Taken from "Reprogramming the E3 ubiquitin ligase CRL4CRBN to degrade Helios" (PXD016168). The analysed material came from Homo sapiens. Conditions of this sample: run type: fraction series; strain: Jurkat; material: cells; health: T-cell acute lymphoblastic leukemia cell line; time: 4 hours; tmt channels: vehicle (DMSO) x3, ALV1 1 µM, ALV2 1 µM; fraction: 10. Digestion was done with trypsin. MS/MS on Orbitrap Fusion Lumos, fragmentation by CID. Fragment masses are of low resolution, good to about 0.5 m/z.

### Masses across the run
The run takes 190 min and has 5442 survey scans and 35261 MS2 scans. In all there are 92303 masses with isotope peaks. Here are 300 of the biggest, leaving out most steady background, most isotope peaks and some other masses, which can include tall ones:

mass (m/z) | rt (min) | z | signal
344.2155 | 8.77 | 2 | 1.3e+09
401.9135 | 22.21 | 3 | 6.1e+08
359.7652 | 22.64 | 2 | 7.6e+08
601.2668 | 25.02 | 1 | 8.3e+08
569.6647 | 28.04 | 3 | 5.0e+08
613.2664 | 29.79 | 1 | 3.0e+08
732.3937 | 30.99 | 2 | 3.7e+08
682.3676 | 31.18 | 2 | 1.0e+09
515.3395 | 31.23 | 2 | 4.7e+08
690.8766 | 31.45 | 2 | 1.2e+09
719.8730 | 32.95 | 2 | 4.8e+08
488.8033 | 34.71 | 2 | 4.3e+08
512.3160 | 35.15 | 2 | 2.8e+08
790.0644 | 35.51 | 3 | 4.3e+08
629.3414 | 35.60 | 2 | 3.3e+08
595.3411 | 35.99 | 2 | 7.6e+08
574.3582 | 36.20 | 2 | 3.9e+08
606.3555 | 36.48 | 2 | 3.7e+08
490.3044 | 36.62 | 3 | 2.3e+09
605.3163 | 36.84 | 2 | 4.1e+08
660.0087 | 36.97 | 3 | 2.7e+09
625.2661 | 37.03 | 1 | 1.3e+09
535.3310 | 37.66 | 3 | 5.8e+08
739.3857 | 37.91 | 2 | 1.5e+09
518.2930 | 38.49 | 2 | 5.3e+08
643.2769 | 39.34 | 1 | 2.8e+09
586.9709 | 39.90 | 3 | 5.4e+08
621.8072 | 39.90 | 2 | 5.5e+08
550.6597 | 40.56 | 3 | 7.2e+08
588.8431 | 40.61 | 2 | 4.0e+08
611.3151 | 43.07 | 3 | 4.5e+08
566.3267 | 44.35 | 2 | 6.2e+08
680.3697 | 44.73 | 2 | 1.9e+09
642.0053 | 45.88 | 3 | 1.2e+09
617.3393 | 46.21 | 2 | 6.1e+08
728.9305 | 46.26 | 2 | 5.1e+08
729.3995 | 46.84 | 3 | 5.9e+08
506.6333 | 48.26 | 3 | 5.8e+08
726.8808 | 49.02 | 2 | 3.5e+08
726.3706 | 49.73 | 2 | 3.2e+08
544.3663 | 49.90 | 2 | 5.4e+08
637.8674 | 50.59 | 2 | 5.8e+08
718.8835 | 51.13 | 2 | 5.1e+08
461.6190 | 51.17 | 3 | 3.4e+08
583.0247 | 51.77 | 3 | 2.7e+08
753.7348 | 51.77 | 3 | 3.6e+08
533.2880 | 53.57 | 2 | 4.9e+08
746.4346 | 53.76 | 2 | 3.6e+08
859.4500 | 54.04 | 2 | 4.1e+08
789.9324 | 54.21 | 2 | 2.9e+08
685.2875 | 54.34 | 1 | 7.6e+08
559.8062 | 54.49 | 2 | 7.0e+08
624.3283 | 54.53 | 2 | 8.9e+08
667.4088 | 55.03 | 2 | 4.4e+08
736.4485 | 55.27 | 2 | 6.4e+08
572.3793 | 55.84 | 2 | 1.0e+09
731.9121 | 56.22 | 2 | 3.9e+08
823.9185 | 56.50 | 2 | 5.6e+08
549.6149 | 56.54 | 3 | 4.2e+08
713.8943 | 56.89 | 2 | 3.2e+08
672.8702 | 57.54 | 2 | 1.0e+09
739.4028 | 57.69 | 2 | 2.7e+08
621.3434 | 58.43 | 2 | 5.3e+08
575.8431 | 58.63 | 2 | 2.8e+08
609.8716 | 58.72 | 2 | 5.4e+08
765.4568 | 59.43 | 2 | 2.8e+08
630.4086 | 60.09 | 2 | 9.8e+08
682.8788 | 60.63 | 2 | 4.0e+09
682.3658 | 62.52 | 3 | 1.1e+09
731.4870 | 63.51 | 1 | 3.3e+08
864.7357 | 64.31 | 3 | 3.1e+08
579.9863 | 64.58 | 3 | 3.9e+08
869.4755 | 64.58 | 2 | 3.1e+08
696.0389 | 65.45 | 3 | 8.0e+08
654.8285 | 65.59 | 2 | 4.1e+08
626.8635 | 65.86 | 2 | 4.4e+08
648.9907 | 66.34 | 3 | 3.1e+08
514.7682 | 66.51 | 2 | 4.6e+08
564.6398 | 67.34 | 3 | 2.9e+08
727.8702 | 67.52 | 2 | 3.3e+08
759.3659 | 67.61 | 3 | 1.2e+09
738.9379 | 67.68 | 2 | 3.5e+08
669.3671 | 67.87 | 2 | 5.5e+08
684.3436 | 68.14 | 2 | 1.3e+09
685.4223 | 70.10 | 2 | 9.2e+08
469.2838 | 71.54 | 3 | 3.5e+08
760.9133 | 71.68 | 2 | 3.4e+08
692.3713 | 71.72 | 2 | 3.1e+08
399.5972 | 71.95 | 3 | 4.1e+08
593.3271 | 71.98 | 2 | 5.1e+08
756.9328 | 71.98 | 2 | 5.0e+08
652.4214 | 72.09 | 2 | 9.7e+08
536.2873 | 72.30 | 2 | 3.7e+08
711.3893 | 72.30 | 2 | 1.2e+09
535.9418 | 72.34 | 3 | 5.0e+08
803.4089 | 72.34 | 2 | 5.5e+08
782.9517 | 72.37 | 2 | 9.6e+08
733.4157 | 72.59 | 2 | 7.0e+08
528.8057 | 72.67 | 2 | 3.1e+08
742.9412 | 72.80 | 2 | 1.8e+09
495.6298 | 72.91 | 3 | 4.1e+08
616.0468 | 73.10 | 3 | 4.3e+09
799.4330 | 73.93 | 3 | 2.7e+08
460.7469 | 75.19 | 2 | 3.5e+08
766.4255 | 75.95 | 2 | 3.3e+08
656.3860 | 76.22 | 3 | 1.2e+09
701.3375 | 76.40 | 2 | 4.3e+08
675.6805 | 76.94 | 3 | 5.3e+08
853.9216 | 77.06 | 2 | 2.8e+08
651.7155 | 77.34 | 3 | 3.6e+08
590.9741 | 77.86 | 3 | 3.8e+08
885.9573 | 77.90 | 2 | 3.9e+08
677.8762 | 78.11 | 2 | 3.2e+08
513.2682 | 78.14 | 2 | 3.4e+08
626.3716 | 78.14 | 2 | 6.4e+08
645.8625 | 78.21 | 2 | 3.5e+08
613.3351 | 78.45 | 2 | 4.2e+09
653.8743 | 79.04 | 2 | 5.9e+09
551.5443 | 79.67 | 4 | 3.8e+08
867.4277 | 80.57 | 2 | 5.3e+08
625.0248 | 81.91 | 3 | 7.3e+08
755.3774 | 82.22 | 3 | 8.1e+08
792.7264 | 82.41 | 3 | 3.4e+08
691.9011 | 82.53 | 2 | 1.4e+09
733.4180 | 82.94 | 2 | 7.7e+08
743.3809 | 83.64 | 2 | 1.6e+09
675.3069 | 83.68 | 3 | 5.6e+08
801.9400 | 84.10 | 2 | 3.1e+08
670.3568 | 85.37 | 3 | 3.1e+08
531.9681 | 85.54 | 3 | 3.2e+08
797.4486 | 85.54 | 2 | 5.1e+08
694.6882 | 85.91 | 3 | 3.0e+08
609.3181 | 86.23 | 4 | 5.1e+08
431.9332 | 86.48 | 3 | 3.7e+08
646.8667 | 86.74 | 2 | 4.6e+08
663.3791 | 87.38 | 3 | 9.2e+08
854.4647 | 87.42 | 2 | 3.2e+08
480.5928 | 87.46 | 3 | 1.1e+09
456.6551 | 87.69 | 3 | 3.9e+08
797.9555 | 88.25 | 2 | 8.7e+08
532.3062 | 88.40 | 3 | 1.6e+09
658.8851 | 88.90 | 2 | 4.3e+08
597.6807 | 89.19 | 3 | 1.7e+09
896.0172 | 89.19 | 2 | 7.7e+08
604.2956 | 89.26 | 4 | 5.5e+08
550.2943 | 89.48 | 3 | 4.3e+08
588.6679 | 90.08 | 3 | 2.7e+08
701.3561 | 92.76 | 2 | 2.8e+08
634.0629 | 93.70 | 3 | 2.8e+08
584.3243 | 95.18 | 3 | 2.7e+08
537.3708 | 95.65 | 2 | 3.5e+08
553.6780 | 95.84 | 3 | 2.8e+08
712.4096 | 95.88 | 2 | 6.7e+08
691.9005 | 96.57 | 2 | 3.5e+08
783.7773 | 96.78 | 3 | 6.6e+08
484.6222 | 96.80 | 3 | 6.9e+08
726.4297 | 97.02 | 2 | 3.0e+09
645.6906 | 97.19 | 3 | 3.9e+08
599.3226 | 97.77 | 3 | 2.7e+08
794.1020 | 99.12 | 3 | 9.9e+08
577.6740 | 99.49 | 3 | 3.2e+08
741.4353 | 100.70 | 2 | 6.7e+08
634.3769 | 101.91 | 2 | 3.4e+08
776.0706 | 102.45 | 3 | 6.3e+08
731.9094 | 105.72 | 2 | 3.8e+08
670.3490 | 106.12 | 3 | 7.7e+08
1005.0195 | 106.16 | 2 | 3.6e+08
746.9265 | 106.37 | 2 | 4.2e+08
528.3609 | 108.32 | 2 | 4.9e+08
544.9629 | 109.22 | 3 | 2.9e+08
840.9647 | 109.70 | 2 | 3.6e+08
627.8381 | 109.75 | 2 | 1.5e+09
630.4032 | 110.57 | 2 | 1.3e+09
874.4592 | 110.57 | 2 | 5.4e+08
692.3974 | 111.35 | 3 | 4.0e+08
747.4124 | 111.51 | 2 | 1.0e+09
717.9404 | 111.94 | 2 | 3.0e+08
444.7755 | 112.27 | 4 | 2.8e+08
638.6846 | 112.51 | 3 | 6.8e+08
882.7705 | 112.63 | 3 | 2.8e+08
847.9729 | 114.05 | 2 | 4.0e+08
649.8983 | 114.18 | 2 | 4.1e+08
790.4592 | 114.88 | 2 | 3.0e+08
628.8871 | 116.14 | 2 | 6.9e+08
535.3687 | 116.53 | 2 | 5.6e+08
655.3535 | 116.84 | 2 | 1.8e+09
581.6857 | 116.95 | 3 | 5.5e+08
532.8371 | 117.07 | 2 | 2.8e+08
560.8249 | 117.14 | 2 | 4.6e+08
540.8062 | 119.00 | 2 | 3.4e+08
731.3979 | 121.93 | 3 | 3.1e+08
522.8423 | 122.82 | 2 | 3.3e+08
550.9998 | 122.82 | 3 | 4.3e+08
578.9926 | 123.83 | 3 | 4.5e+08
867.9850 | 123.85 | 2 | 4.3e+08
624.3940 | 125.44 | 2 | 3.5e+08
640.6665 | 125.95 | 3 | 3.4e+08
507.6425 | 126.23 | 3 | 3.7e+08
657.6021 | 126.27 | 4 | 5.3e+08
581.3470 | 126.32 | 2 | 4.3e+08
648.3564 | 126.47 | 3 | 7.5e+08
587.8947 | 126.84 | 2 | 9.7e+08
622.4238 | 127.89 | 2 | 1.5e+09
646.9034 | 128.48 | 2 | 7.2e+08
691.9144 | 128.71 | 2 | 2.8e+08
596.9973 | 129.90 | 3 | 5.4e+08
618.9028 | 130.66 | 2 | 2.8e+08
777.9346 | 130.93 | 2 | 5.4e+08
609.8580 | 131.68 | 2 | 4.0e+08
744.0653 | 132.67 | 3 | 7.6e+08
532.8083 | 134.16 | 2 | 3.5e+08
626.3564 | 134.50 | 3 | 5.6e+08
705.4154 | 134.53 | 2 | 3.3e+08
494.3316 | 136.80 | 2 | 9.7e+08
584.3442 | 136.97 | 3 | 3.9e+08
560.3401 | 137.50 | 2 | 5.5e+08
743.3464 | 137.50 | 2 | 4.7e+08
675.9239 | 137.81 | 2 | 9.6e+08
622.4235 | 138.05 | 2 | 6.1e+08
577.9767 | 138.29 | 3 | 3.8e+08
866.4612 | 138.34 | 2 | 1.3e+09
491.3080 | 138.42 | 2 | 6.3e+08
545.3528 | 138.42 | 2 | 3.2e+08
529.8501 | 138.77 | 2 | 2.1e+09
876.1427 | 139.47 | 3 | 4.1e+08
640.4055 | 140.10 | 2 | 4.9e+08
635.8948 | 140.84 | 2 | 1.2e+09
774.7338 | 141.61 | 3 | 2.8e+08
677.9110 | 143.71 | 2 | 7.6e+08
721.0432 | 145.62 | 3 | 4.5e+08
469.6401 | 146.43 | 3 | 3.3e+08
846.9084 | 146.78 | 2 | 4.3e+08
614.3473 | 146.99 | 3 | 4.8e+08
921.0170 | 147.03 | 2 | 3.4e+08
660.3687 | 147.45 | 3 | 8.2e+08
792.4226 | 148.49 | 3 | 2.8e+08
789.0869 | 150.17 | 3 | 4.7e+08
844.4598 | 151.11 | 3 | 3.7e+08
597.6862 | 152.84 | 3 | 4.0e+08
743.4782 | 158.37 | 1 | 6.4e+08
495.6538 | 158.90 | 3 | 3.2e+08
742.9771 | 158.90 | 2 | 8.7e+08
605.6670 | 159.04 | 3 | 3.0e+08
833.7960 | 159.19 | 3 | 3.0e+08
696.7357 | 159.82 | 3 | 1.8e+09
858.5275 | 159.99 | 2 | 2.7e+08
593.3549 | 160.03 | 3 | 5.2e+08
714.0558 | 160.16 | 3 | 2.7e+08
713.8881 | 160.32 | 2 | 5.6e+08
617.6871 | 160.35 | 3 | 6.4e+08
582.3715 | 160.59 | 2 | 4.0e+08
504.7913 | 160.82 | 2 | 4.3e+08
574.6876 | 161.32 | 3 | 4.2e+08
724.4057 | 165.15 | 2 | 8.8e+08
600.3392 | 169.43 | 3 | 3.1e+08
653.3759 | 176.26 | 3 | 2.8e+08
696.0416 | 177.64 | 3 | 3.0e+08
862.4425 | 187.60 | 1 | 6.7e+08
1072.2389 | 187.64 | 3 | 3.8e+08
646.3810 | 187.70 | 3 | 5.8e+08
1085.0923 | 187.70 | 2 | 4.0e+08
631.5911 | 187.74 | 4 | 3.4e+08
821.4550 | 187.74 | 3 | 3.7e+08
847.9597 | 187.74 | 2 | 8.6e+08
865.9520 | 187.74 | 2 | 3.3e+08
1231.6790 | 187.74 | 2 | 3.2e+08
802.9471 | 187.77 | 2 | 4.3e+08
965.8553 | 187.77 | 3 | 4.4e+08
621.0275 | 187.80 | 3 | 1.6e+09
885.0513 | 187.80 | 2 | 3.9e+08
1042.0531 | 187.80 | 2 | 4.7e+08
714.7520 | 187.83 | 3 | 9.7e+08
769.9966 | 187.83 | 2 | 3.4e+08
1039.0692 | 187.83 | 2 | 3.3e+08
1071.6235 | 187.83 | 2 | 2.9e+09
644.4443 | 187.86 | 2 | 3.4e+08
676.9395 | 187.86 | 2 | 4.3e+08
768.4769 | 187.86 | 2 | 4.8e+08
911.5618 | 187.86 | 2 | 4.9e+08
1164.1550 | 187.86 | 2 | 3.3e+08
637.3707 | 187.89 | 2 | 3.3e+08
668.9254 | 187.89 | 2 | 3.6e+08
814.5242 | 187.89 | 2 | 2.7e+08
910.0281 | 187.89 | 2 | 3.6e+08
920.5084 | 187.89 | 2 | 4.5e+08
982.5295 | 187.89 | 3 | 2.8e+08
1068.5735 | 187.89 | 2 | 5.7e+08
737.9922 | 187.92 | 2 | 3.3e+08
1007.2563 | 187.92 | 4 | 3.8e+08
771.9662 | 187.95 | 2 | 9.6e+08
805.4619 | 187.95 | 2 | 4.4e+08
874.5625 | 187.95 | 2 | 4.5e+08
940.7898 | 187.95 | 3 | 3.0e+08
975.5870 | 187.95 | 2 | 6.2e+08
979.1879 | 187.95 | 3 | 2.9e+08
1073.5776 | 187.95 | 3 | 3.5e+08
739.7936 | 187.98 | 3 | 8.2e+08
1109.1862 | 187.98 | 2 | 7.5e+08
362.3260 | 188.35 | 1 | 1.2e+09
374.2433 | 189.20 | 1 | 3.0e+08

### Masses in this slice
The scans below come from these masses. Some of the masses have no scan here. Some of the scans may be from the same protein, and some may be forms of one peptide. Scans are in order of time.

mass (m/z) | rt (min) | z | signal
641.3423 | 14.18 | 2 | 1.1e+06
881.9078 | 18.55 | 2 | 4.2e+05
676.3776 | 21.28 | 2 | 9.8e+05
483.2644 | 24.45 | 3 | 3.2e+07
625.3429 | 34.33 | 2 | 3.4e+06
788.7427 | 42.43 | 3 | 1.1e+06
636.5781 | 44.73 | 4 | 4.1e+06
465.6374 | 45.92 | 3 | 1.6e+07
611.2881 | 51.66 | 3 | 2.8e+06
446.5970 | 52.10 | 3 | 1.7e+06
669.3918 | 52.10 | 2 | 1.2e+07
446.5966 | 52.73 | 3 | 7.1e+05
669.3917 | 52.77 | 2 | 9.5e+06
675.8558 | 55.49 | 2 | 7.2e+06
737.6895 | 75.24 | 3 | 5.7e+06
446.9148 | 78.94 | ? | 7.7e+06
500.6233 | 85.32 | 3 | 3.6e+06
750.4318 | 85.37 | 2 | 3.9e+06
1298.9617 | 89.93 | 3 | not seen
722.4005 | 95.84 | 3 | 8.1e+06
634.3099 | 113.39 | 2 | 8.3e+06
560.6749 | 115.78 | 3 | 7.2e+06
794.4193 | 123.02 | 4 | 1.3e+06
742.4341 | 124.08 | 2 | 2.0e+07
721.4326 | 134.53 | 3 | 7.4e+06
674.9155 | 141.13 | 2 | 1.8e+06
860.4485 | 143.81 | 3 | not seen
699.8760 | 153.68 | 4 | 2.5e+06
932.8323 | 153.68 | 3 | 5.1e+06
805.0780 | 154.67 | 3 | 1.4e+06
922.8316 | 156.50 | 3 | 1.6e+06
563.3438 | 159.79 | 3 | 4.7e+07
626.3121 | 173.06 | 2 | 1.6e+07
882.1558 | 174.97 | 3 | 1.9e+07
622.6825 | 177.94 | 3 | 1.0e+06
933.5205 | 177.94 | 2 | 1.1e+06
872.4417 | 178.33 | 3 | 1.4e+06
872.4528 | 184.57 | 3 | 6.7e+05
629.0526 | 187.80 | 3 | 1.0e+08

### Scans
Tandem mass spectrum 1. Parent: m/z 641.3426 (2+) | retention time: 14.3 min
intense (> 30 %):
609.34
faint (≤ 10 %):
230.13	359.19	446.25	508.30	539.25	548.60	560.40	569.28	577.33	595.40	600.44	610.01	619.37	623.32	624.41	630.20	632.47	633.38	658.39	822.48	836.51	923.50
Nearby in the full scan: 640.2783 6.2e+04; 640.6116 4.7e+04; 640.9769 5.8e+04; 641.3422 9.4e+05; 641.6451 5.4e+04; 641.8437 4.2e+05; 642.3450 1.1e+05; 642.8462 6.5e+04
Likeliest peptide: (tmt)-ESPDM(ox)TK(tmt)
Confidence: 0.90
From: Nucleolysin TIAR (TIAL1, Q01085)
Fragment ions:
mz,ion
624.41,y3
446.25,b2
658.39,b4
632.47,p-H2O++

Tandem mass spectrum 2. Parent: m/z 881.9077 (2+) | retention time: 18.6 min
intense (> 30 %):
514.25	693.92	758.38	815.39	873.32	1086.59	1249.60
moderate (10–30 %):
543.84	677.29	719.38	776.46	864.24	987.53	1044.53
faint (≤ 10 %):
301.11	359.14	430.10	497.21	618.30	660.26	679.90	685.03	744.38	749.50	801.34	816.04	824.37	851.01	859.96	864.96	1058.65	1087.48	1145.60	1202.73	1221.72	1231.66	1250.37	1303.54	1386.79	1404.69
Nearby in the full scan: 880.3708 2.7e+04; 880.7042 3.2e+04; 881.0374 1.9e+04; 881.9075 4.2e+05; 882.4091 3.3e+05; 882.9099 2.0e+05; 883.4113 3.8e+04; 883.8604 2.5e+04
Likeliest peptide: (tmt)-ETTGTGPNVYHEND
Confidence: 0.99
From: Vacuolar protein sorting-associated protein 26B (VPS26B, Q4G0F5)
Fragment ions:
mz,ion
514.25,y4
677.29,y5
1044.53,y9
1145.60,y10
1303.54,y12
1404.69,y13
618.30,b4
719.38,b5
1086.59,b9
1249.60,b10
1386.79,b11
815.39,b13++
497.21,y4-NH3
660.26,y5-NH3
1231.66,b10-H2O
749.50,b12-H2O++
1058.65,a9
1221.72,a10
693.92,b11++ or y13-H2O++
776.46,b6 or y6
987.53,b8 or y8
873.32,p-H2O++
1087.48,b9 13C

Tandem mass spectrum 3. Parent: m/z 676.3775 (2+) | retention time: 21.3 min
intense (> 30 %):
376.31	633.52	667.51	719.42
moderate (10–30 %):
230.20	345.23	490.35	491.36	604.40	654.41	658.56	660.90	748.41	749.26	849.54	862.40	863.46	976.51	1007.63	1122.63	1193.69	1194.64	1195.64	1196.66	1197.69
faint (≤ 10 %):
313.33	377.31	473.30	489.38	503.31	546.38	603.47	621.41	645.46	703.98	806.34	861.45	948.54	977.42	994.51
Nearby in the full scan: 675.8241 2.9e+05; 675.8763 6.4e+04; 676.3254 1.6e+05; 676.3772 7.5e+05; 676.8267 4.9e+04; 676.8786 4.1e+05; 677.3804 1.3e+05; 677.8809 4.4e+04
Likeliest peptide: (tmt)-DGTTDSGIK(tmt)
Confidence: 0.99
From: Pre-mRNA-splicing factor RBM22 (RBM22, Q9NW64)
Fragment ions:
mz,ion
376.31,y1
489.38,y2
546.38,y3
633.52,y4
748.41,y5
849.54,y6
1007.63,y8
345.23,b1
503.31,b3
604.40,b4
719.42,b5
806.34,b6
863.46,b7
976.51,b8
948.54,a8
667.51,p-H2O++
377.31,y1 13C
977.42,b8 13C

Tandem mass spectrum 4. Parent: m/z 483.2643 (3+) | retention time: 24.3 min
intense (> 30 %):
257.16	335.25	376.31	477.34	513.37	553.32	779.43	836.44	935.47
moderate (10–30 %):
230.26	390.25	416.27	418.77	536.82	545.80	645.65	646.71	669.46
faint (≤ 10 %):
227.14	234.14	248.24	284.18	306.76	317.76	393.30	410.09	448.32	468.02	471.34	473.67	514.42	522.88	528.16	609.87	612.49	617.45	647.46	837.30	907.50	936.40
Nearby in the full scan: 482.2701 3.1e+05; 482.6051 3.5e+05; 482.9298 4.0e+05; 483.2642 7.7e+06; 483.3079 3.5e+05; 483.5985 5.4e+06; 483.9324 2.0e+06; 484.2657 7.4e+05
Likeliest peptide: (tmt)-YC(cam)PEGVHK(tmt)
Confidence: 0.99
From: Serine/threonine-protein kinase VRK1 (VRK1, Q99986)
Fragment ions:
mz,ion
376.31,y1
513.37,y2
257.16,y2++
612.49,y3
306.76,y3++
669.46,y4
335.25,y4++
448.32,y6++
393.30,b1
553.32,b2
779.43,b4
390.25,b4++
836.44,b5
418.77,b5++
935.47,b6
536.82,b7++
477.34,p-H2O+++
514.42,y2 13C
837.30,b5 13C
936.40,b6 13C

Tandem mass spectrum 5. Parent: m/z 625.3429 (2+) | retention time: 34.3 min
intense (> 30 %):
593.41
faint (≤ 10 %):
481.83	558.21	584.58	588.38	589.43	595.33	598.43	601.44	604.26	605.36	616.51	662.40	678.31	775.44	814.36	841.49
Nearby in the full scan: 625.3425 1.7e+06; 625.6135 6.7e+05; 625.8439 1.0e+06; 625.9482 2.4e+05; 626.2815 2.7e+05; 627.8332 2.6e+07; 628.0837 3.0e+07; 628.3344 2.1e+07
Likeliest peptide: (tmt)-TQELNM(ox)LR
Confidence: 0.60
From: GRIP1-associated protein 1 (GRIPAP1, Q4V328), if the peptide is right
Fragment ions:
mz,ion
588.38,b3
616.51,p-H2O++

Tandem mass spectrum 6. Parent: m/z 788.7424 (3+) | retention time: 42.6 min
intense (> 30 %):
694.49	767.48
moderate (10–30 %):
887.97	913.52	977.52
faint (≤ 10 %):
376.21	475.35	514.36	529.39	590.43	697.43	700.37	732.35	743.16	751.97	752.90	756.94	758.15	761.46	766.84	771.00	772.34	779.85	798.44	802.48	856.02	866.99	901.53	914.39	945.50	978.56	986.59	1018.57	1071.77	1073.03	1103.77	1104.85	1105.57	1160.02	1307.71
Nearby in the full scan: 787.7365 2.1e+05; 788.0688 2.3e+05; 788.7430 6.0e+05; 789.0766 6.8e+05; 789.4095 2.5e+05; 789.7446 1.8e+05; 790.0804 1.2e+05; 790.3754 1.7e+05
Likeliest peptide: (tmt)-VGM(ox)VETN(deam)SQDRPVDDVK(tmt)
Confidence: 0.98
From: Peptidyl-prolyl cis-trans isomerase-like 1 (PPIL1, Q9Y3C6)
Fragment ions:
mz,ion
475.35,y2
590.43,y3
901.53,y6
694.49,y10++
802.48,y12++
761.46,b5
977.52,b7
1307.71,b10
732.35,b11++
887.97,b14++
945.50,b15++
743.16,y11-H2O++
978.56,b7 13C

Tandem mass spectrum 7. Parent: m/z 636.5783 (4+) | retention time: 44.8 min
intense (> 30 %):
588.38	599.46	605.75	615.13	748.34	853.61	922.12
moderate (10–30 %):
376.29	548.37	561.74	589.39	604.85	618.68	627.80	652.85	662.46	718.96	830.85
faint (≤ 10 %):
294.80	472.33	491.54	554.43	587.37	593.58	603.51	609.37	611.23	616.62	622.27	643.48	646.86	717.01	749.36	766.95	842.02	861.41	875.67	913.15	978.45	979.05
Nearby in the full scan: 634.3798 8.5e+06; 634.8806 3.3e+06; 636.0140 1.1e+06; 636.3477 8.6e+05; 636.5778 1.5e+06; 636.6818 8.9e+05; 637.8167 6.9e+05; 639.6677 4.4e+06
Likeliest peptide: (tmt)-NSSDDIPNNHIPGDHIPDK(tmt)
Confidence: 0.99
From: Exonuclease 1 (EXO1, Q9UQ84)
Fragment ions:
mz,ion
376.29,y1
588.38,y3
294.80,y3++
554.43,y8++
842.02,y13++
561.74,y13+++
599.46,y14+++
748.34,b5
861.41,b6
662.46,b10++
718.96,b11++
853.61,b14++
922.12,b15++
615.13,b15+++
978.45,b16++
652.85,b16+++
589.39,y3 13C
749.36,b5 13C

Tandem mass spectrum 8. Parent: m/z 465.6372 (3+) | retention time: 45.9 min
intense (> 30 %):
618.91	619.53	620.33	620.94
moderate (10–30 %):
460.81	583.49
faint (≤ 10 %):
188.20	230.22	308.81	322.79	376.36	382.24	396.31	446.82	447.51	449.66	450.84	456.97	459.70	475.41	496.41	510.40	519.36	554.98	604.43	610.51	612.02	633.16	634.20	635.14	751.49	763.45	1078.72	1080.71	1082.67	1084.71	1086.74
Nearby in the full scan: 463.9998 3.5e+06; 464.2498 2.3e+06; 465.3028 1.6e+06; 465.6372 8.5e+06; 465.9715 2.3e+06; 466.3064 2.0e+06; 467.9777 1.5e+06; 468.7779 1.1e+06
Likeliest peptide: unidentified

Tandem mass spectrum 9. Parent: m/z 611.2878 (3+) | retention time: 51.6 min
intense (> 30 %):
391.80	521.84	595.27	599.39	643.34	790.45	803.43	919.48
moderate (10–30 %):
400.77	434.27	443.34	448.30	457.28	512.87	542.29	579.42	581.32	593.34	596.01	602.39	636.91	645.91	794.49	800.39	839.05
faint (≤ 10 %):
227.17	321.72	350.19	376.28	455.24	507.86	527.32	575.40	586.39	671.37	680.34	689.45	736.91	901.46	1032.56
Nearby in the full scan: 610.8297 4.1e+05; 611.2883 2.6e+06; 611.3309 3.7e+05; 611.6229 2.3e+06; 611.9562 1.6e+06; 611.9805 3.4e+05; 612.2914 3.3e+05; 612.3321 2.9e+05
Likeliest peptide: (tmt)-C(cam)HDGTIEFTSIDAH
Confidence: 0.99
From: Serine/threonine-protein kinase VRK1 (VRK1, Q99986)
Fragment ions:
mz,ion
227.17,y2
455.24,y4
542.29,y5
643.34,y6
790.45,y7
919.48,y8
1032.56,y9
596.01,y11++
527.32,b2
321.72,b3++
350.19,b4++
800.39,b5
400.77,b5++
457.28,b6++
521.84,b7++
595.27,b8++
645.91,b9++
689.45,b10++
803.43,b12++
839.05,b13++
901.46,y8-H2O
507.86,y9-H2O++
512.87,b7-H2O++
586.39,b8-H2O++
636.91,b9-H2O++
680.34,b10-H2O++
736.91,b11-H2O++
794.49,b12-H2O++
671.37,a4

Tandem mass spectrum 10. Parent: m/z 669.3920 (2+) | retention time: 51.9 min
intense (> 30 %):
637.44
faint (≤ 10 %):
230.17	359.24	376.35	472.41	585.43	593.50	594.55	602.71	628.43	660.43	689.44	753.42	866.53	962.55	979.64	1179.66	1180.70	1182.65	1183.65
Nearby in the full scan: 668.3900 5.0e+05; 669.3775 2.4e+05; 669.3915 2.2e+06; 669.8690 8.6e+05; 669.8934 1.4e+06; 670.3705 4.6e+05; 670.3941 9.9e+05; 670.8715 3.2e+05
Likeliest peptide: (tmt)-EILTM(ox)EK(tmt)
Confidence: 0.90
From: Kinetochore protein Spc24 (SPC24, Q8NBT2)
Fragment ions:
mz,ion
376.35,y1
585.43,b3
660.43,p-H2O++

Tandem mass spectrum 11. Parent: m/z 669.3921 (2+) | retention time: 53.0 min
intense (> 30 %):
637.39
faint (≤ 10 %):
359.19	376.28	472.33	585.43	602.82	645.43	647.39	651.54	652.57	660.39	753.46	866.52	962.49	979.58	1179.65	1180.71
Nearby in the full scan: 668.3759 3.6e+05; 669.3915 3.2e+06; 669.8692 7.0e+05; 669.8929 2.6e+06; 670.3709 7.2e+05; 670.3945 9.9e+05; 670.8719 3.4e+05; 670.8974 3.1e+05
Likeliest peptide: (tmt)-EILTM(ox)EK(tmt)
Confidence: 0.90
From: Kinetochore protein Spc24 (SPC24, Q8NBT2)
Fragment ions:
mz,ion
376.28,y1
472.33,b2
585.43,b3
660.39,p-H2O++

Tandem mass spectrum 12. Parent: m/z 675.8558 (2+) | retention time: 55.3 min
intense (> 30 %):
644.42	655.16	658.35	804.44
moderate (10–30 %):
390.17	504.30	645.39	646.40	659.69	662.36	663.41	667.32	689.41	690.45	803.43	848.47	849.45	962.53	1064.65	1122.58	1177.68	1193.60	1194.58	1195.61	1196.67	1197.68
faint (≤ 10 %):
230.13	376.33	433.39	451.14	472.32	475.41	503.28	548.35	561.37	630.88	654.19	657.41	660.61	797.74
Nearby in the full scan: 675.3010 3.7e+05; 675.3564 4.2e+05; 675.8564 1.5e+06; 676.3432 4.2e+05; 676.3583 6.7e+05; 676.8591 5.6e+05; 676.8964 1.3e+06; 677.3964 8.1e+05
Likeliest peptide: (tmt)-C(cam)LGENPYIR
Confidence: 0.99
From: Pre-mRNA-splicing factor RBM22 (RBM22, Q9NW64)
Fragment ions:
mz,ion
548.35,y4
662.36,y5
848.47,y7
390.17,b1
503.28,b2
689.41,b4
803.43,b5
433.39,y3-H2O
644.42,y5-H2O
472.32,y8-H2O++
475.41,a2

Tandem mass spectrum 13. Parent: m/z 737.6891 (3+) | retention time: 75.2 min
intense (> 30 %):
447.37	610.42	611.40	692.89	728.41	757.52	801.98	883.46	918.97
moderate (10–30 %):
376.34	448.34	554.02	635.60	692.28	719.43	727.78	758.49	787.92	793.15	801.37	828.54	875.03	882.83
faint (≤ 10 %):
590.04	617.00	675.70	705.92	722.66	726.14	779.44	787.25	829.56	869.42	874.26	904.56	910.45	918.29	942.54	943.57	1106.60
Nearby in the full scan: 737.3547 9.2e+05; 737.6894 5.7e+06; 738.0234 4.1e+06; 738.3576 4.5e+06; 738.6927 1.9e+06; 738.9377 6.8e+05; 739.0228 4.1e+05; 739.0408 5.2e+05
Likeliest peptide: (tmt)-HQFC(cam)SGC(cam)YNAFYAK(tmt)
Confidence: 0.99
From: E3 ubiquitin-protein ligase RNF31 (RNF31, Q96EP0)
Fragment ions:
mz,ion
376.34,y1
447.37,y2
610.42,y3
757.52,y4
828.54,y5
942.54,y6
1106.60,b7
554.02,b7++
635.60,b8++
692.28,b9++
727.78,b10++
801.37,b11++
882.83,b12++
448.34,y2 13C
611.40,y3 13C
758.49,y4 13C

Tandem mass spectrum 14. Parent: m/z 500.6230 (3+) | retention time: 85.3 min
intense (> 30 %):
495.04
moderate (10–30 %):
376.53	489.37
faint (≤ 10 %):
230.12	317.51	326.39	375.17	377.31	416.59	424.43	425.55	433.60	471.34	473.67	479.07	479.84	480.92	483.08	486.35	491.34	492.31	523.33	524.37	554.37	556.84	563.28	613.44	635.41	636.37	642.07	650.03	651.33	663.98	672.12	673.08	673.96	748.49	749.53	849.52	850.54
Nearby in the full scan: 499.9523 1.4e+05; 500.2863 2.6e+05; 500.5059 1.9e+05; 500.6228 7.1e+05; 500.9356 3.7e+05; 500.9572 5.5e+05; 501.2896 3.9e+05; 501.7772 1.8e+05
Likeliest peptide: (tmt)-YELLTQM(ox)K(tmt)
Confidence: 0.99
From: Vacuolar protein sorting-associated protein 37A (VPS37A, Q8NEZ2)
Fragment ions:
mz,ion
523.33,y2
326.39,y3++
748.49,b4
849.52,b5
489.37,b6++
376.53,y1 or y4++
495.04,p-H2O+++
524.37,y2 13C

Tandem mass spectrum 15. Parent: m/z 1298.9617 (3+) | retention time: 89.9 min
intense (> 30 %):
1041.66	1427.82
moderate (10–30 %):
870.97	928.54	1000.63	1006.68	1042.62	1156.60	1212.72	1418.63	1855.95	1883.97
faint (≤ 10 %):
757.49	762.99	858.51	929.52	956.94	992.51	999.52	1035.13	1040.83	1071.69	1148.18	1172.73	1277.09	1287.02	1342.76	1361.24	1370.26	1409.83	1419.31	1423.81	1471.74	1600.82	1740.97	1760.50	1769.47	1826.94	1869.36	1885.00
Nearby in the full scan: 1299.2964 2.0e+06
Likeliest peptide: (tmt)-QLSQATAAATNHTTDN(deam)GVGPEEESVDPNQYYK(tmt)
Confidence: 0.98
From: Lysine--tRNA ligase (KARS1, Q15046)
Fragment ions:
mz,ion
1041.66,y6
1156.60,y7
1342.76,y9
1471.74,y10
1600.82,y11
1826.94,y13
1883.97,y14
1769.47,y31++
757.49,b5
858.51,b6
1000.63,b8
1071.69,b9
1172.73,b10
1423.81,b12
762.99,b13++
1740.97,b15
870.97,b15++
1855.95,b16
928.54,b16++
956.94,b17++
1006.68,b18++
1035.13,b19++
1148.18,b21++
1212.72,b22++
1277.09,b23++
1370.26,b25++
1427.82,b26++
1361.24,b25-H2O++
1418.63,b26-H2O++
1042.62,y6 13C
1885.00,y14 13C

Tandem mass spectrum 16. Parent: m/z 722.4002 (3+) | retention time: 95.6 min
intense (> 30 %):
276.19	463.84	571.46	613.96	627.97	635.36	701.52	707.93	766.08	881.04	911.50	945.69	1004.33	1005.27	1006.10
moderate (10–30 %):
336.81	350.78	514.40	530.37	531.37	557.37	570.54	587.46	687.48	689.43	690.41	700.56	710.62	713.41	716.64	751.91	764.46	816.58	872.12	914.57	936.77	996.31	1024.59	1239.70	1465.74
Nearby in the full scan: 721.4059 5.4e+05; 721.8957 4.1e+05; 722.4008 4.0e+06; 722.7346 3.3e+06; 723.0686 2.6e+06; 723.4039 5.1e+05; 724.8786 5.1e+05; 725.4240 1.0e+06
Likeliest peptide: (tmt)-K(tmt)LPETNLFETEETR
Confidence: 0.99
From: Lysine--tRNA ligase (KARS1, Q15046)
Fragment ions:
mz,ion
276.19,y2
635.36,y5
764.46,y6
911.50,y7
1024.59,y8
1239.70,y10
1465.74,y12
587.46,b1
700.56,b2
350.78,b2++
463.84,b4++
514.40,b5++
571.46,b6++
627.97,b7++
701.52,b8++
766.08,b9++
816.58,b10++
881.04,b11++
945.69,b12++
996.31,b13++
872.12,b11-H2O++
936.77,b12-H2O++
716.64,p-H2O+++

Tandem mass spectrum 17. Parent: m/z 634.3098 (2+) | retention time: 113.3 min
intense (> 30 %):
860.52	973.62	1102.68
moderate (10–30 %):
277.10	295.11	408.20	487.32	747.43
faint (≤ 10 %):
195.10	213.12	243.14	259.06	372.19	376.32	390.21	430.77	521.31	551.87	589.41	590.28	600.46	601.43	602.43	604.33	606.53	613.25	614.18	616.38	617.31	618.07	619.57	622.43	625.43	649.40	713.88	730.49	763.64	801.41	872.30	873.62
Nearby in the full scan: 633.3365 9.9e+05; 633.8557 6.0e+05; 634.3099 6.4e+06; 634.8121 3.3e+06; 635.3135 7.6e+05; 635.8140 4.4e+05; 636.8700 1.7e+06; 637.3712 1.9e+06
Likeliest peptide: (tmt)-EMEQLLEM(ox)
Confidence: 0.99
From: Small kinetochore-associated protein (KNSTRN, Q9Y448)
Fragment ions:
mz,ion
295.11,y2
408.20,y3
521.31,y4
649.40,y5
619.57,b3
747.43,b4
860.52,b5
973.62,b6
1102.68,b7
277.10,y2-H2O
390.21,y3-H2O
601.43,b3-H2O
625.43,p-H2O++

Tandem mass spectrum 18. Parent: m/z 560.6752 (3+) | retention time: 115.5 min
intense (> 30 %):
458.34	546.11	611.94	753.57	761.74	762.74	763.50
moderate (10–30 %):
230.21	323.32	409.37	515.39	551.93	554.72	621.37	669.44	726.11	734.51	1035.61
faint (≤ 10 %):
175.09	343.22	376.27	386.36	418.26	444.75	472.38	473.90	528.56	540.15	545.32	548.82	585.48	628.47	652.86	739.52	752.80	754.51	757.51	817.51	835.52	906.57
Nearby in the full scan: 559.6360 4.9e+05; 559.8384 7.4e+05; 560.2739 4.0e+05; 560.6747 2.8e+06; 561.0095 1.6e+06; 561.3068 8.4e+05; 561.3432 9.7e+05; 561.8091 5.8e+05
Likeliest peptide: (tmt)-LDYITAEIK(tmt)R
Confidence: 0.99
From: Prefoldin subunit 6 (PFDN6, O15212)
Fragment ions:
mz,ion
175.09,y1
323.32,y3++
473.90,y6++
611.94,y8++
669.44,y9++
343.22,b1
458.34,b2
621.37,b3
734.51,b4
835.52,b5
418.26,b5++
906.57,b6
1035.61,b7
753.57,b9++
515.39,y2-NH3
628.47,y3-NH3
757.51,y4-NH3
817.51,b5-H2O
409.37,b5-H2O++
444.75,b6-H2O++
554.72,p-H2O+++

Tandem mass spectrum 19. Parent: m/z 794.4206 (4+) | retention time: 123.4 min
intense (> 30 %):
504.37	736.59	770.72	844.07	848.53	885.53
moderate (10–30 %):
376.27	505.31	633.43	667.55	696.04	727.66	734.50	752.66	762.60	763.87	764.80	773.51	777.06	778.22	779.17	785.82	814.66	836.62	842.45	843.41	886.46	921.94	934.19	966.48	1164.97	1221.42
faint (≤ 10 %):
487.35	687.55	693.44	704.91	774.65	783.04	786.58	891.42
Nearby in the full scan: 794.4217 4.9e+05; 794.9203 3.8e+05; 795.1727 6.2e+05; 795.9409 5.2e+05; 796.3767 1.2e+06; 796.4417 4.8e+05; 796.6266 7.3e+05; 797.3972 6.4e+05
Likeliest peptide: (tmt)-ITSGVVVC(cam)QC(cam)GLSIPSHSSELTEQK(tmt)
Confidence: 0.99
From: RPA-interacting protein (RPAIN, Q86UA6)
Fragment ions:
mz,ion
376.27,y1
504.37,y2
633.43,y3
734.50,y4
736.59,y11++
836.62,y13++
921.94,y15++
687.55,b5
885.53,b7
667.55,b10++
696.04,b11++
752.66,b12++
1164.97,b20++
1221.42,b21++
487.35,y2-NH3
505.31,y2 13C
886.46,b7 13C

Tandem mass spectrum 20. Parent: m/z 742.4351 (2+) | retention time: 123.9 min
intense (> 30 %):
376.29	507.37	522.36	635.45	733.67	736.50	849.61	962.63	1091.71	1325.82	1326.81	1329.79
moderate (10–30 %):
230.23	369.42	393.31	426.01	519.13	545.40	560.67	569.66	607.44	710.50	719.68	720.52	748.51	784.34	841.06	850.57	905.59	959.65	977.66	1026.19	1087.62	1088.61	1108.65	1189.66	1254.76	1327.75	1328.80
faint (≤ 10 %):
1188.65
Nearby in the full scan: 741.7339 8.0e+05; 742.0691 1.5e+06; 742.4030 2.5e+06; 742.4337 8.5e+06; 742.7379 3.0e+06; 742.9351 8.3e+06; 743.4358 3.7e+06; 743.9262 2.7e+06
Likeliest peptide: (tmt)-YELLTQMK(tmt)
Confidence: 0.99
From: Vacuolar protein sorting-associated protein 37A (VPS37A, Q8NEZ2)
Fragment ions:
mz,ion
376.29,y1
507.37,y2
736.50,y4
849.61,y5
962.63,y6
1091.71,y7
393.31,b1
522.36,b2
748.51,b4
977.66,b6
1108.65,b7
959.65,b6-H2O
607.44,a3
720.52,a4
635.45,y3 or b3
733.67,p-H2O++
850.57,y5 13C

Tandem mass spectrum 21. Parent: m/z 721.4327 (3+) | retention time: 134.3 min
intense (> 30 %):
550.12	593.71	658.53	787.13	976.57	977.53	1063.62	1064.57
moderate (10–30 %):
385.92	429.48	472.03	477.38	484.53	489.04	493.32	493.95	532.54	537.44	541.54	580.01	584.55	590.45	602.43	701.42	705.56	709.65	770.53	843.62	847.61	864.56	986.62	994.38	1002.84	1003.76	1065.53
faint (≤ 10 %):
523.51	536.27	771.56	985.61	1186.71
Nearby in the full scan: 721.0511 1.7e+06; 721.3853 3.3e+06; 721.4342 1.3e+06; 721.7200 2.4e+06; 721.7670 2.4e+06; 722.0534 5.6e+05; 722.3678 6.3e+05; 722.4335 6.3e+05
Likeliest peptide: (tmt)-K(tmt)LQNMLEEQLTK(tmt)
Confidence: 0.99
From: GRIP1-associated protein 1 (GRIPAP1, Q4V328)
Fragment ions:
mz,ion
477.38,y2
590.45,y3
847.61,y5
976.57,y6
489.04,y6++
472.03,b4++
537.44,b5++
1186.71,b6
593.71,b6++
658.53,b7++
787.13,b9++
843.62,b10++
701.42,y4-NH3
977.53,y6 13C

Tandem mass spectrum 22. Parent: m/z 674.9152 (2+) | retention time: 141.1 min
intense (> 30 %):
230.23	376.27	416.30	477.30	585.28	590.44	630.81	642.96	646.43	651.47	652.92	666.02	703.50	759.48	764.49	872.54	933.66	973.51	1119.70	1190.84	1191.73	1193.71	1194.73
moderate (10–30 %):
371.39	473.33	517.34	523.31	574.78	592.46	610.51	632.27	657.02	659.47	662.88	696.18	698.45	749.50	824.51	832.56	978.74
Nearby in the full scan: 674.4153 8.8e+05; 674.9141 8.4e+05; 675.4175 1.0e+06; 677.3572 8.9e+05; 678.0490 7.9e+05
Likeliest peptide: (tmt)-WTEILTK(tmt)
Confidence: 0.99
From: Transcription termination factor 1 (TTF1, Q15361)
Fragment ions:
mz,ion
376.27,y1
477.30,y2
590.44,y3
703.50,y4
832.56,y5
933.66,y6
416.30,b1
517.34,b2
646.43,b3
759.48,b4
872.54,b5
973.51,b6
666.02,p-H2O++

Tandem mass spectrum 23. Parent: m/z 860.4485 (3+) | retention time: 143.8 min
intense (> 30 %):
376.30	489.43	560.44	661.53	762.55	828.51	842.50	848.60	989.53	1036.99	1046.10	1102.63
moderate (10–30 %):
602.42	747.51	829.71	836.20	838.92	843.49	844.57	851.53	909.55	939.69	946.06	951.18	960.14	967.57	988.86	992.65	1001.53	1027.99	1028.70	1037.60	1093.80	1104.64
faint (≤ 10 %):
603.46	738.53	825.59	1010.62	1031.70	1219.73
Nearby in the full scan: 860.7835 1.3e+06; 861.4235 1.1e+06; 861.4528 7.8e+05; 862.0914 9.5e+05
Likeliest peptide: FLEQQTLC(cam)NNQVNDLTTALK(tmt)
Confidence: 0.99
From: Small kinetochore-associated protein (KNSTRN, Q9Y448)
Fragment ions:
mz,ion
376.30,y1
489.43,y2
560.44,y3
661.53,y4
762.55,y5
1104.64,y8
602.42,y9++
967.57,y15++
1031.70,y16++
747.51,b6
738.53,b12++
909.55,b15++
960.14,b16++
1010.62,b17++
1046.10,b18++
1102.63,b19++
851.53,y13-H2O++
842.50,b7-H2O
951.18,b16-H2O++
1001.53,b17-H2O++
1036.99,b18-H2O++
1093.80,b19-H2O++

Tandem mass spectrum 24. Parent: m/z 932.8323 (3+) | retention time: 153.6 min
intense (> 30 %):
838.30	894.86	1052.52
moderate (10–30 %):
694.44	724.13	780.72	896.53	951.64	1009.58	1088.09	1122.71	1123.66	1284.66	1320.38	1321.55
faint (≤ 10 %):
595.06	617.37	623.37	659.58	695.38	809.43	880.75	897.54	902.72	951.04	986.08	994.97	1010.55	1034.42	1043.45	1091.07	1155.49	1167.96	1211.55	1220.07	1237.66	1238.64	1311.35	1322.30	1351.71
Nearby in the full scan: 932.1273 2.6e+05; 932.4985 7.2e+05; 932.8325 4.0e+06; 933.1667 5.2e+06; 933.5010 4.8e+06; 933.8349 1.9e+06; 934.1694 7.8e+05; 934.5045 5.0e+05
Likeliest peptide: (tmt)-EEEITK(tmt)EEIDILSDAC(cam)SK(tmt)
Confidence: 0.99
From: Mitochondrial proton/calcium exchanger protein (LETM1, O95202)
Fragment ions:
mz,ion
623.37,y3
694.44,y4
809.43,y5
896.53,y6
1009.58,y7
1122.71,y8
1237.66,y9
617.37,b3
595.06,b6++
659.58,b7++
724.13,b8++
780.72,b9++
838.30,b10++
894.86,b11++
951.04,b12++
1052.52,b14++
695.38,y4 13C
897.54,y6 13C
1010.55,y7 13C
1123.66,y8 13C

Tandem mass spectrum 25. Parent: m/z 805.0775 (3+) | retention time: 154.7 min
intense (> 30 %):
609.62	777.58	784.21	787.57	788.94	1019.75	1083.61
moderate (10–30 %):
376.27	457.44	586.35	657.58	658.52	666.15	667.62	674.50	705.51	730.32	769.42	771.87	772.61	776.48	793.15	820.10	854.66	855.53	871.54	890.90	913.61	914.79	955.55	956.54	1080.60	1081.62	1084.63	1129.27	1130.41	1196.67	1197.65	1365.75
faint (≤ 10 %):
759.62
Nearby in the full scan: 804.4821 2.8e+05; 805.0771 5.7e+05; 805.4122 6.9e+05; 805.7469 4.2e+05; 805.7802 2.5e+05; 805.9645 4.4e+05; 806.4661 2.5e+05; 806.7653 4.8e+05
Likeliest peptide: (tmt)-NFPYSLEHLQTSYC(cam)GLVR
Confidence: 0.90
From: Leucine-rich repeat protein 1 (LRR1, Q96L50)
Fragment ions:
mz,ion
854.66,y7
955.55,y8
1083.61,y9
1196.67,y10
667.62,y11++
913.61,y15++
1080.60,b7
666.15,b9++
730.32,b10++
586.35,y5-H2O
658.52,y11-H2O++
609.62,b8++ or y15+++
956.54,y8 13C
1081.62,b7 13C
1084.63,y9 13C

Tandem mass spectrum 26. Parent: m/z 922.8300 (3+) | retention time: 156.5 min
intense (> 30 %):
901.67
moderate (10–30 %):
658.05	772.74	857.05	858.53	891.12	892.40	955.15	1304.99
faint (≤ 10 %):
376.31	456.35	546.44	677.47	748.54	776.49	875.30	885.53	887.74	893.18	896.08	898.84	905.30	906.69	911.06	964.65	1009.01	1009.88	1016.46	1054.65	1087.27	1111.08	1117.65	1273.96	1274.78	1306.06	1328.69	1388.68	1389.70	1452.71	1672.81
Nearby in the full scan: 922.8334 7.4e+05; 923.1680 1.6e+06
Likeliest peptide: (tmt)-QGVYVTSPLVNNFTMHSDLGK(tmt) with an M+1 precursor
Confidence: 0.98
From: Vacuolar protein sorting-associated protein 37A (VPS37A, Q8NEZ2)
Fragment ions:
mz,ion
376.31,y1
546.44,y3
748.54,y5
885.53,y6
1016.46,y7
1117.65,y8
901.67,y14++
677.47,b4
776.49,b5
964.65,b7
1273.96,b10
1009.88,b16++
892.40,y14-H2O++
1274.78,b10 13C

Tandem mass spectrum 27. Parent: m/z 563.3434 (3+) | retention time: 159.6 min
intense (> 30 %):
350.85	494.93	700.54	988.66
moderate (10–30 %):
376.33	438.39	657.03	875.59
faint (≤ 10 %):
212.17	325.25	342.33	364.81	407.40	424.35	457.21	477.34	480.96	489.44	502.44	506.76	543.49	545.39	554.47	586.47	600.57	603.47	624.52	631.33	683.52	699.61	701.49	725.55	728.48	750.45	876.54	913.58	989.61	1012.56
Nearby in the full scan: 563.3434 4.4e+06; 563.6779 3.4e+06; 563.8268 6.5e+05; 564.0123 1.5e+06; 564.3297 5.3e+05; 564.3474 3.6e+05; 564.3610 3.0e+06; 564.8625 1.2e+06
Likeliest peptide: (tmt)-QLQEFIPNIK(tmt)
Confidence: 0.99
From: Transcription termination factor 1 (TTF1, Q15361)
Fragment ions:
mz,ion
376.33,y1
489.44,y2
603.47,y3
700.54,y4
350.85,y4++
407.40,y5++
480.96,y6++
728.48,b4
875.59,b5
438.39,b5++
988.66,b6
494.93,b6++
683.52,y4-NH3
657.03,b9++ or y9-H2O++
701.49,y4 13C
876.54,b5 13C
989.61,b6 13C

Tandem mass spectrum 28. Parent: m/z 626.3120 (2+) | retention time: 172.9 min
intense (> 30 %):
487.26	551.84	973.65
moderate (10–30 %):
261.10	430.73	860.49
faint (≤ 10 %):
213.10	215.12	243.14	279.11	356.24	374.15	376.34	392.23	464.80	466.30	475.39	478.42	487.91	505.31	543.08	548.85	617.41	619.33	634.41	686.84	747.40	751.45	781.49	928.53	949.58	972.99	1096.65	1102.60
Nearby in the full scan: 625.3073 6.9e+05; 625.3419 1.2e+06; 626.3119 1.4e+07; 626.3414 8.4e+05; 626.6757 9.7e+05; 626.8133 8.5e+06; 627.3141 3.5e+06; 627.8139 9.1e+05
Compared with scan 17, this peptide measures about 16.00 Da lighter. Shared peaks include that scan's b3, b4, b5, b6 and b7. Shifted by that mass: that scan's y2 to 279.11, y3 to 392.23, y4 to 505.31.
Likeliest peptide: (tmt)-EMEQLLEM
Confidence: 0.99
From: Small kinetochore-associated protein (KNSTRN, Q9Y448)
Fragment ions:
mz,ion
279.11,y2
392.23,y3
505.31,y4
619.33,b3
747.40,b4
860.49,b5
973.65,b6
1102.60,b7
261.10,y2-H2O
487.26,y4-H2O
617.41,p-H2O++

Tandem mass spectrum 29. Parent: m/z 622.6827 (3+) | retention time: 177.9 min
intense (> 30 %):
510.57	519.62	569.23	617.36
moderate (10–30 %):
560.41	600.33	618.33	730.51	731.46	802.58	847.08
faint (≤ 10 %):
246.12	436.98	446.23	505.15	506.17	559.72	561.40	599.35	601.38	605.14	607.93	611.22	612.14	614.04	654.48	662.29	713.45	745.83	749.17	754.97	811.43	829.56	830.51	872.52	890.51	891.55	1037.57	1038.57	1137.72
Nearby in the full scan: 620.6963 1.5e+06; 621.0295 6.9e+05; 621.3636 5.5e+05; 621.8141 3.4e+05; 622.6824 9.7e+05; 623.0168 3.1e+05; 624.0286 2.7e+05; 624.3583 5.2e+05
Likeliest peptide: (tmt)-YLPGETFVLGNSLAR
Confidence: 0.99
From: Polycomb protein SCMH1 (SCMH1, Q96GD3)
Fragment ions:
mz,ion
246.12,y2
446.23,y4
560.41,y5
617.36,y6
730.51,y7
829.56,y8
506.17,b2
890.51,b6
1037.57,b7
519.62,b7++
569.23,b8++
599.35,y6-H2O
600.33,y6-NH3
713.45,y7-NH3
872.52,b6-H2O
510.57,b7-H2O++
561.40,y5 13C
601.38,y6-NH3 13C
618.33,y6 13C

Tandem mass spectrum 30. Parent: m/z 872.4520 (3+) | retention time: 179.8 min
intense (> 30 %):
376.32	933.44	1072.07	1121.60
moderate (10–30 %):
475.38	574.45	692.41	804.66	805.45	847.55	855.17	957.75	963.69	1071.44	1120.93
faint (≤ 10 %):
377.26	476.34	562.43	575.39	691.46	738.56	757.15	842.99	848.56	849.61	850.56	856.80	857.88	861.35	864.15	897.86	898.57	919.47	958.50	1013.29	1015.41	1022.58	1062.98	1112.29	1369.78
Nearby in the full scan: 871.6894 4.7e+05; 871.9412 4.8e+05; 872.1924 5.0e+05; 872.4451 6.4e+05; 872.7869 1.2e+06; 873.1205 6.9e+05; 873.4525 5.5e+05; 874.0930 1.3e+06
Likeliest peptide: (tmt)-AIDQASFTTSMEWDTQVVK(tmt)
Confidence: 0.60
From: Protein Mis18-beta (OIP5, O43482), if the peptide is right
Fragment ions:
mz,ion
376.32,y1
475.38,y2
574.45,y3
849.61,b13++
957.75,b15++
1071.44,b17++
1120.93,b18++
897.86,b14-H2O++
377.26,y1 13C
476.34,y2 13C
575.39,y3 13C

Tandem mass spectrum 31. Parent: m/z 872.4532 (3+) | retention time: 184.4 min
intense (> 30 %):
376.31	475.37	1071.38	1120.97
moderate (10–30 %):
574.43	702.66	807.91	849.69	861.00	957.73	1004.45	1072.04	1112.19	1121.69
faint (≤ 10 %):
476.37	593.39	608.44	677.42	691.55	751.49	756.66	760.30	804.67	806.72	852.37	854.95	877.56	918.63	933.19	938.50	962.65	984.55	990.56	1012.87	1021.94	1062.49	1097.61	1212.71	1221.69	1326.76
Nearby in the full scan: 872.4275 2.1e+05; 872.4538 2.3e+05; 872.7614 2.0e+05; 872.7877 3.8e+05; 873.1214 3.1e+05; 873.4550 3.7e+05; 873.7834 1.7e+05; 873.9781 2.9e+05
Likeliest peptide: (tmt)-AIDQASFTTSMEWDTQVVK(tmt)
Confidence: 0.90
From: Protein Mis18-beta (OIP5, O43482)
Fragment ions:
mz,ion
376.31,y1
475.37,y2
574.43,y3
702.66,y4
918.63,y6
962.65,b7
756.66,b12++
849.69,b13++
957.73,b15++
1071.38,b17++
1120.97,b18++
476.37,y2 13C

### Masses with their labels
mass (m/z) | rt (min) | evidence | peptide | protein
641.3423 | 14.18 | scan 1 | (tmt)-ESPDM(ox)TK(tmt) | TIAL1
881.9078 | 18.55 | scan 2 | (tmt)-ETTGTGPNVYHEND | VPS26B
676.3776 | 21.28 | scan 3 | (tmt)-DGTTDSGIK(tmt) | RBM22
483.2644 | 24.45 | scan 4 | (tmt)-YC(cam)PEGVHK(tmt) | VRK1
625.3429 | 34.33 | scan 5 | (tmt)-TQELNM(ox)LR (uncertain) | GRIPAP1, if the peptide is right
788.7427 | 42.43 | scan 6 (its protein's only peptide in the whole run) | (tmt)-VGM(ox)VETN(deam)SQDRPVDDVK(tmt) | PPIL1 (rests on one peptide)
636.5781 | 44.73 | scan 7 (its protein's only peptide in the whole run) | (tmt)-NSSDDIPNNHIPGDHIPDK(tmt) | EXO1 (rests on one peptide)
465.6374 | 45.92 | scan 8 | unlabelled | -
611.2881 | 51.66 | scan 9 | (tmt)-C(cam)HDGTIEFTSIDAH | VRK1
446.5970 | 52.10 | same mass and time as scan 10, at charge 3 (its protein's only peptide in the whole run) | (tmt)-EILTM(ox)EK(tmt) | SPC24 (rests on one peptide)
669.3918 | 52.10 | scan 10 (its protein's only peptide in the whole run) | (tmt)-EILTM(ox)EK(tmt) | SPC24 (rests on one peptide)
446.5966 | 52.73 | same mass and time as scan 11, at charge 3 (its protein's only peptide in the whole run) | (tmt)-EILTM(ox)EK(tmt) | SPC24 (rests on one peptide)
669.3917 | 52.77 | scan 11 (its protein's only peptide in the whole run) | (tmt)-EILTM(ox)EK(tmt) | SPC24 (rests on one peptide)
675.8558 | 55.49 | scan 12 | (tmt)-C(cam)LGENPYIR | RBM22
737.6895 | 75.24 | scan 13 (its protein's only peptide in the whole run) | (tmt)-HQFC(cam)SGC(cam)YNAFYAK(tmt) | RNF31 (rests on one peptide)
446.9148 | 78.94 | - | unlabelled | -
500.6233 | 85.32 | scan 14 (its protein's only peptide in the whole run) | (tmt)-YELLTQM(ox)K(tmt) | VPS37A (rests on one peptide)
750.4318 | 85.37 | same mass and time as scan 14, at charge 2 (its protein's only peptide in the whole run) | (tmt)-YELLTQM(ox)K(tmt) | VPS37A (rests on one peptide)
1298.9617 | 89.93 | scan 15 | (tmt)-QLSQATAAATNHTTDN(deam)GVGPEEESVDPNQYYK(tmt) | KARS1
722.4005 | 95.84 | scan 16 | (tmt)-K(tmt)LPETNLFETEETR | KARS1
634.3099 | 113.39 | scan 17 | (tmt)-EMEQLLEM(ox) | KNSTRN
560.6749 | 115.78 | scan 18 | (tmt)-LDYITAEIK(tmt)R | PFDN6
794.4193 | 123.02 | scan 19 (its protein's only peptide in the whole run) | (tmt)-ITSGVVVC(cam)QC(cam)GLSIPSHSSELTEQK(tmt) | RPAIN (rests on one peptide)
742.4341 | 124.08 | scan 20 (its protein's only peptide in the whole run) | (tmt)-YELLTQMK(tmt) | VPS37A (rests on one peptide)
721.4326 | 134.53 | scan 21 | (tmt)-K(tmt)LQNMLEEQLTK(tmt) | GRIPAP1
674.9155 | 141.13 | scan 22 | (tmt)-WTEILTK(tmt) | TTF1
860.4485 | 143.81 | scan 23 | FLEQQTLC(cam)NNQVNDLTTALK(tmt) | KNSTRN
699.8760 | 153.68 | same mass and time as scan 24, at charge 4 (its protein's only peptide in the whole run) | (tmt)-EEEITK(tmt)EEIDILSDAC(cam)SK(tmt) | LETM1 (rests on one peptide)
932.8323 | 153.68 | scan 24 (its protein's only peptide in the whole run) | (tmt)-EEEITK(tmt)EEIDILSDAC(cam)SK(tmt) | LETM1 (rests on one peptide)
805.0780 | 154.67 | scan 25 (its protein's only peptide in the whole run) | (tmt)-NFPYSLEHLQTSYC(cam)GLVR | LRR1 (rests on one peptide)
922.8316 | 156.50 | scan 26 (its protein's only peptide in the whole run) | (tmt)-QGVYVTSPLVNNFTMHSDLGK(tmt) with an M+1 precursor | VPS37A (rests on one peptide)
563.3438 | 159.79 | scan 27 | (tmt)-QLQEFIPNIK(tmt) | TTF1
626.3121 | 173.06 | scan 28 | (tmt)-EMEQLLEM | KNSTRN
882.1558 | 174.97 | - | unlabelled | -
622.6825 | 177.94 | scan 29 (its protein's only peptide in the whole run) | (tmt)-YLPGETFVLGNSLAR | SCMH1 (rests on one peptide)
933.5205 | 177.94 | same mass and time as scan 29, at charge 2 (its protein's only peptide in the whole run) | (tmt)-YLPGETFVLGNSLAR | SCMH1 (rests on one peptide)
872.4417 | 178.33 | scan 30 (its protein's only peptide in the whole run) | (tmt)-AIDQASFTTSMEWDTQVVK(tmt) (uncertain) | OIP5, if the peptide is right (rests on one peptide)
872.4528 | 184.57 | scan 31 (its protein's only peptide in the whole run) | (tmt)-AIDQASFTTSMEWDTQVVK(tmt) | OIP5 (rests on one peptide)
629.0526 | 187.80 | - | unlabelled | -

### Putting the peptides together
- Scans 3 and 12: 2 peptides of Pre-mRNA-splicing factor RBM22 (RBM22, Q9NW64). These scans cover residues 27-35 and 316-324 of its 420 residues.
- Scans 4 and 9: 2 peptides of Serine/threonine-protein kinase VRK1 (VRK1, Q99986). These scans cover residues 204-211 and 220-233 of its 396 residues.
- Scans 14, 20 and 26: 2 peptides of Vacuolar protein sorting-associated protein 37A (VPS37A, Q8NEZ2). These scans cover residues 94-114 and 301-308 of its 397 residues.
- Scans 15 and 16: 2 peptides of Lysine--tRNA ligase (KARS1, Q15046). These scans cover residues 47-78 and 407-420 of its 597 residues.
- Scans 17, 23 and 28: 2 peptides of Small kinetochore-associated protein (KNSTRN, Q9Y448). These scans cover residues 289-316 of its 316 residues.
- Scans 22 and 27: 2 peptides of Transcription termination factor 1 (TTF1, Q15361). These scans cover residues 497-506 and 741-747 of its 905 residues.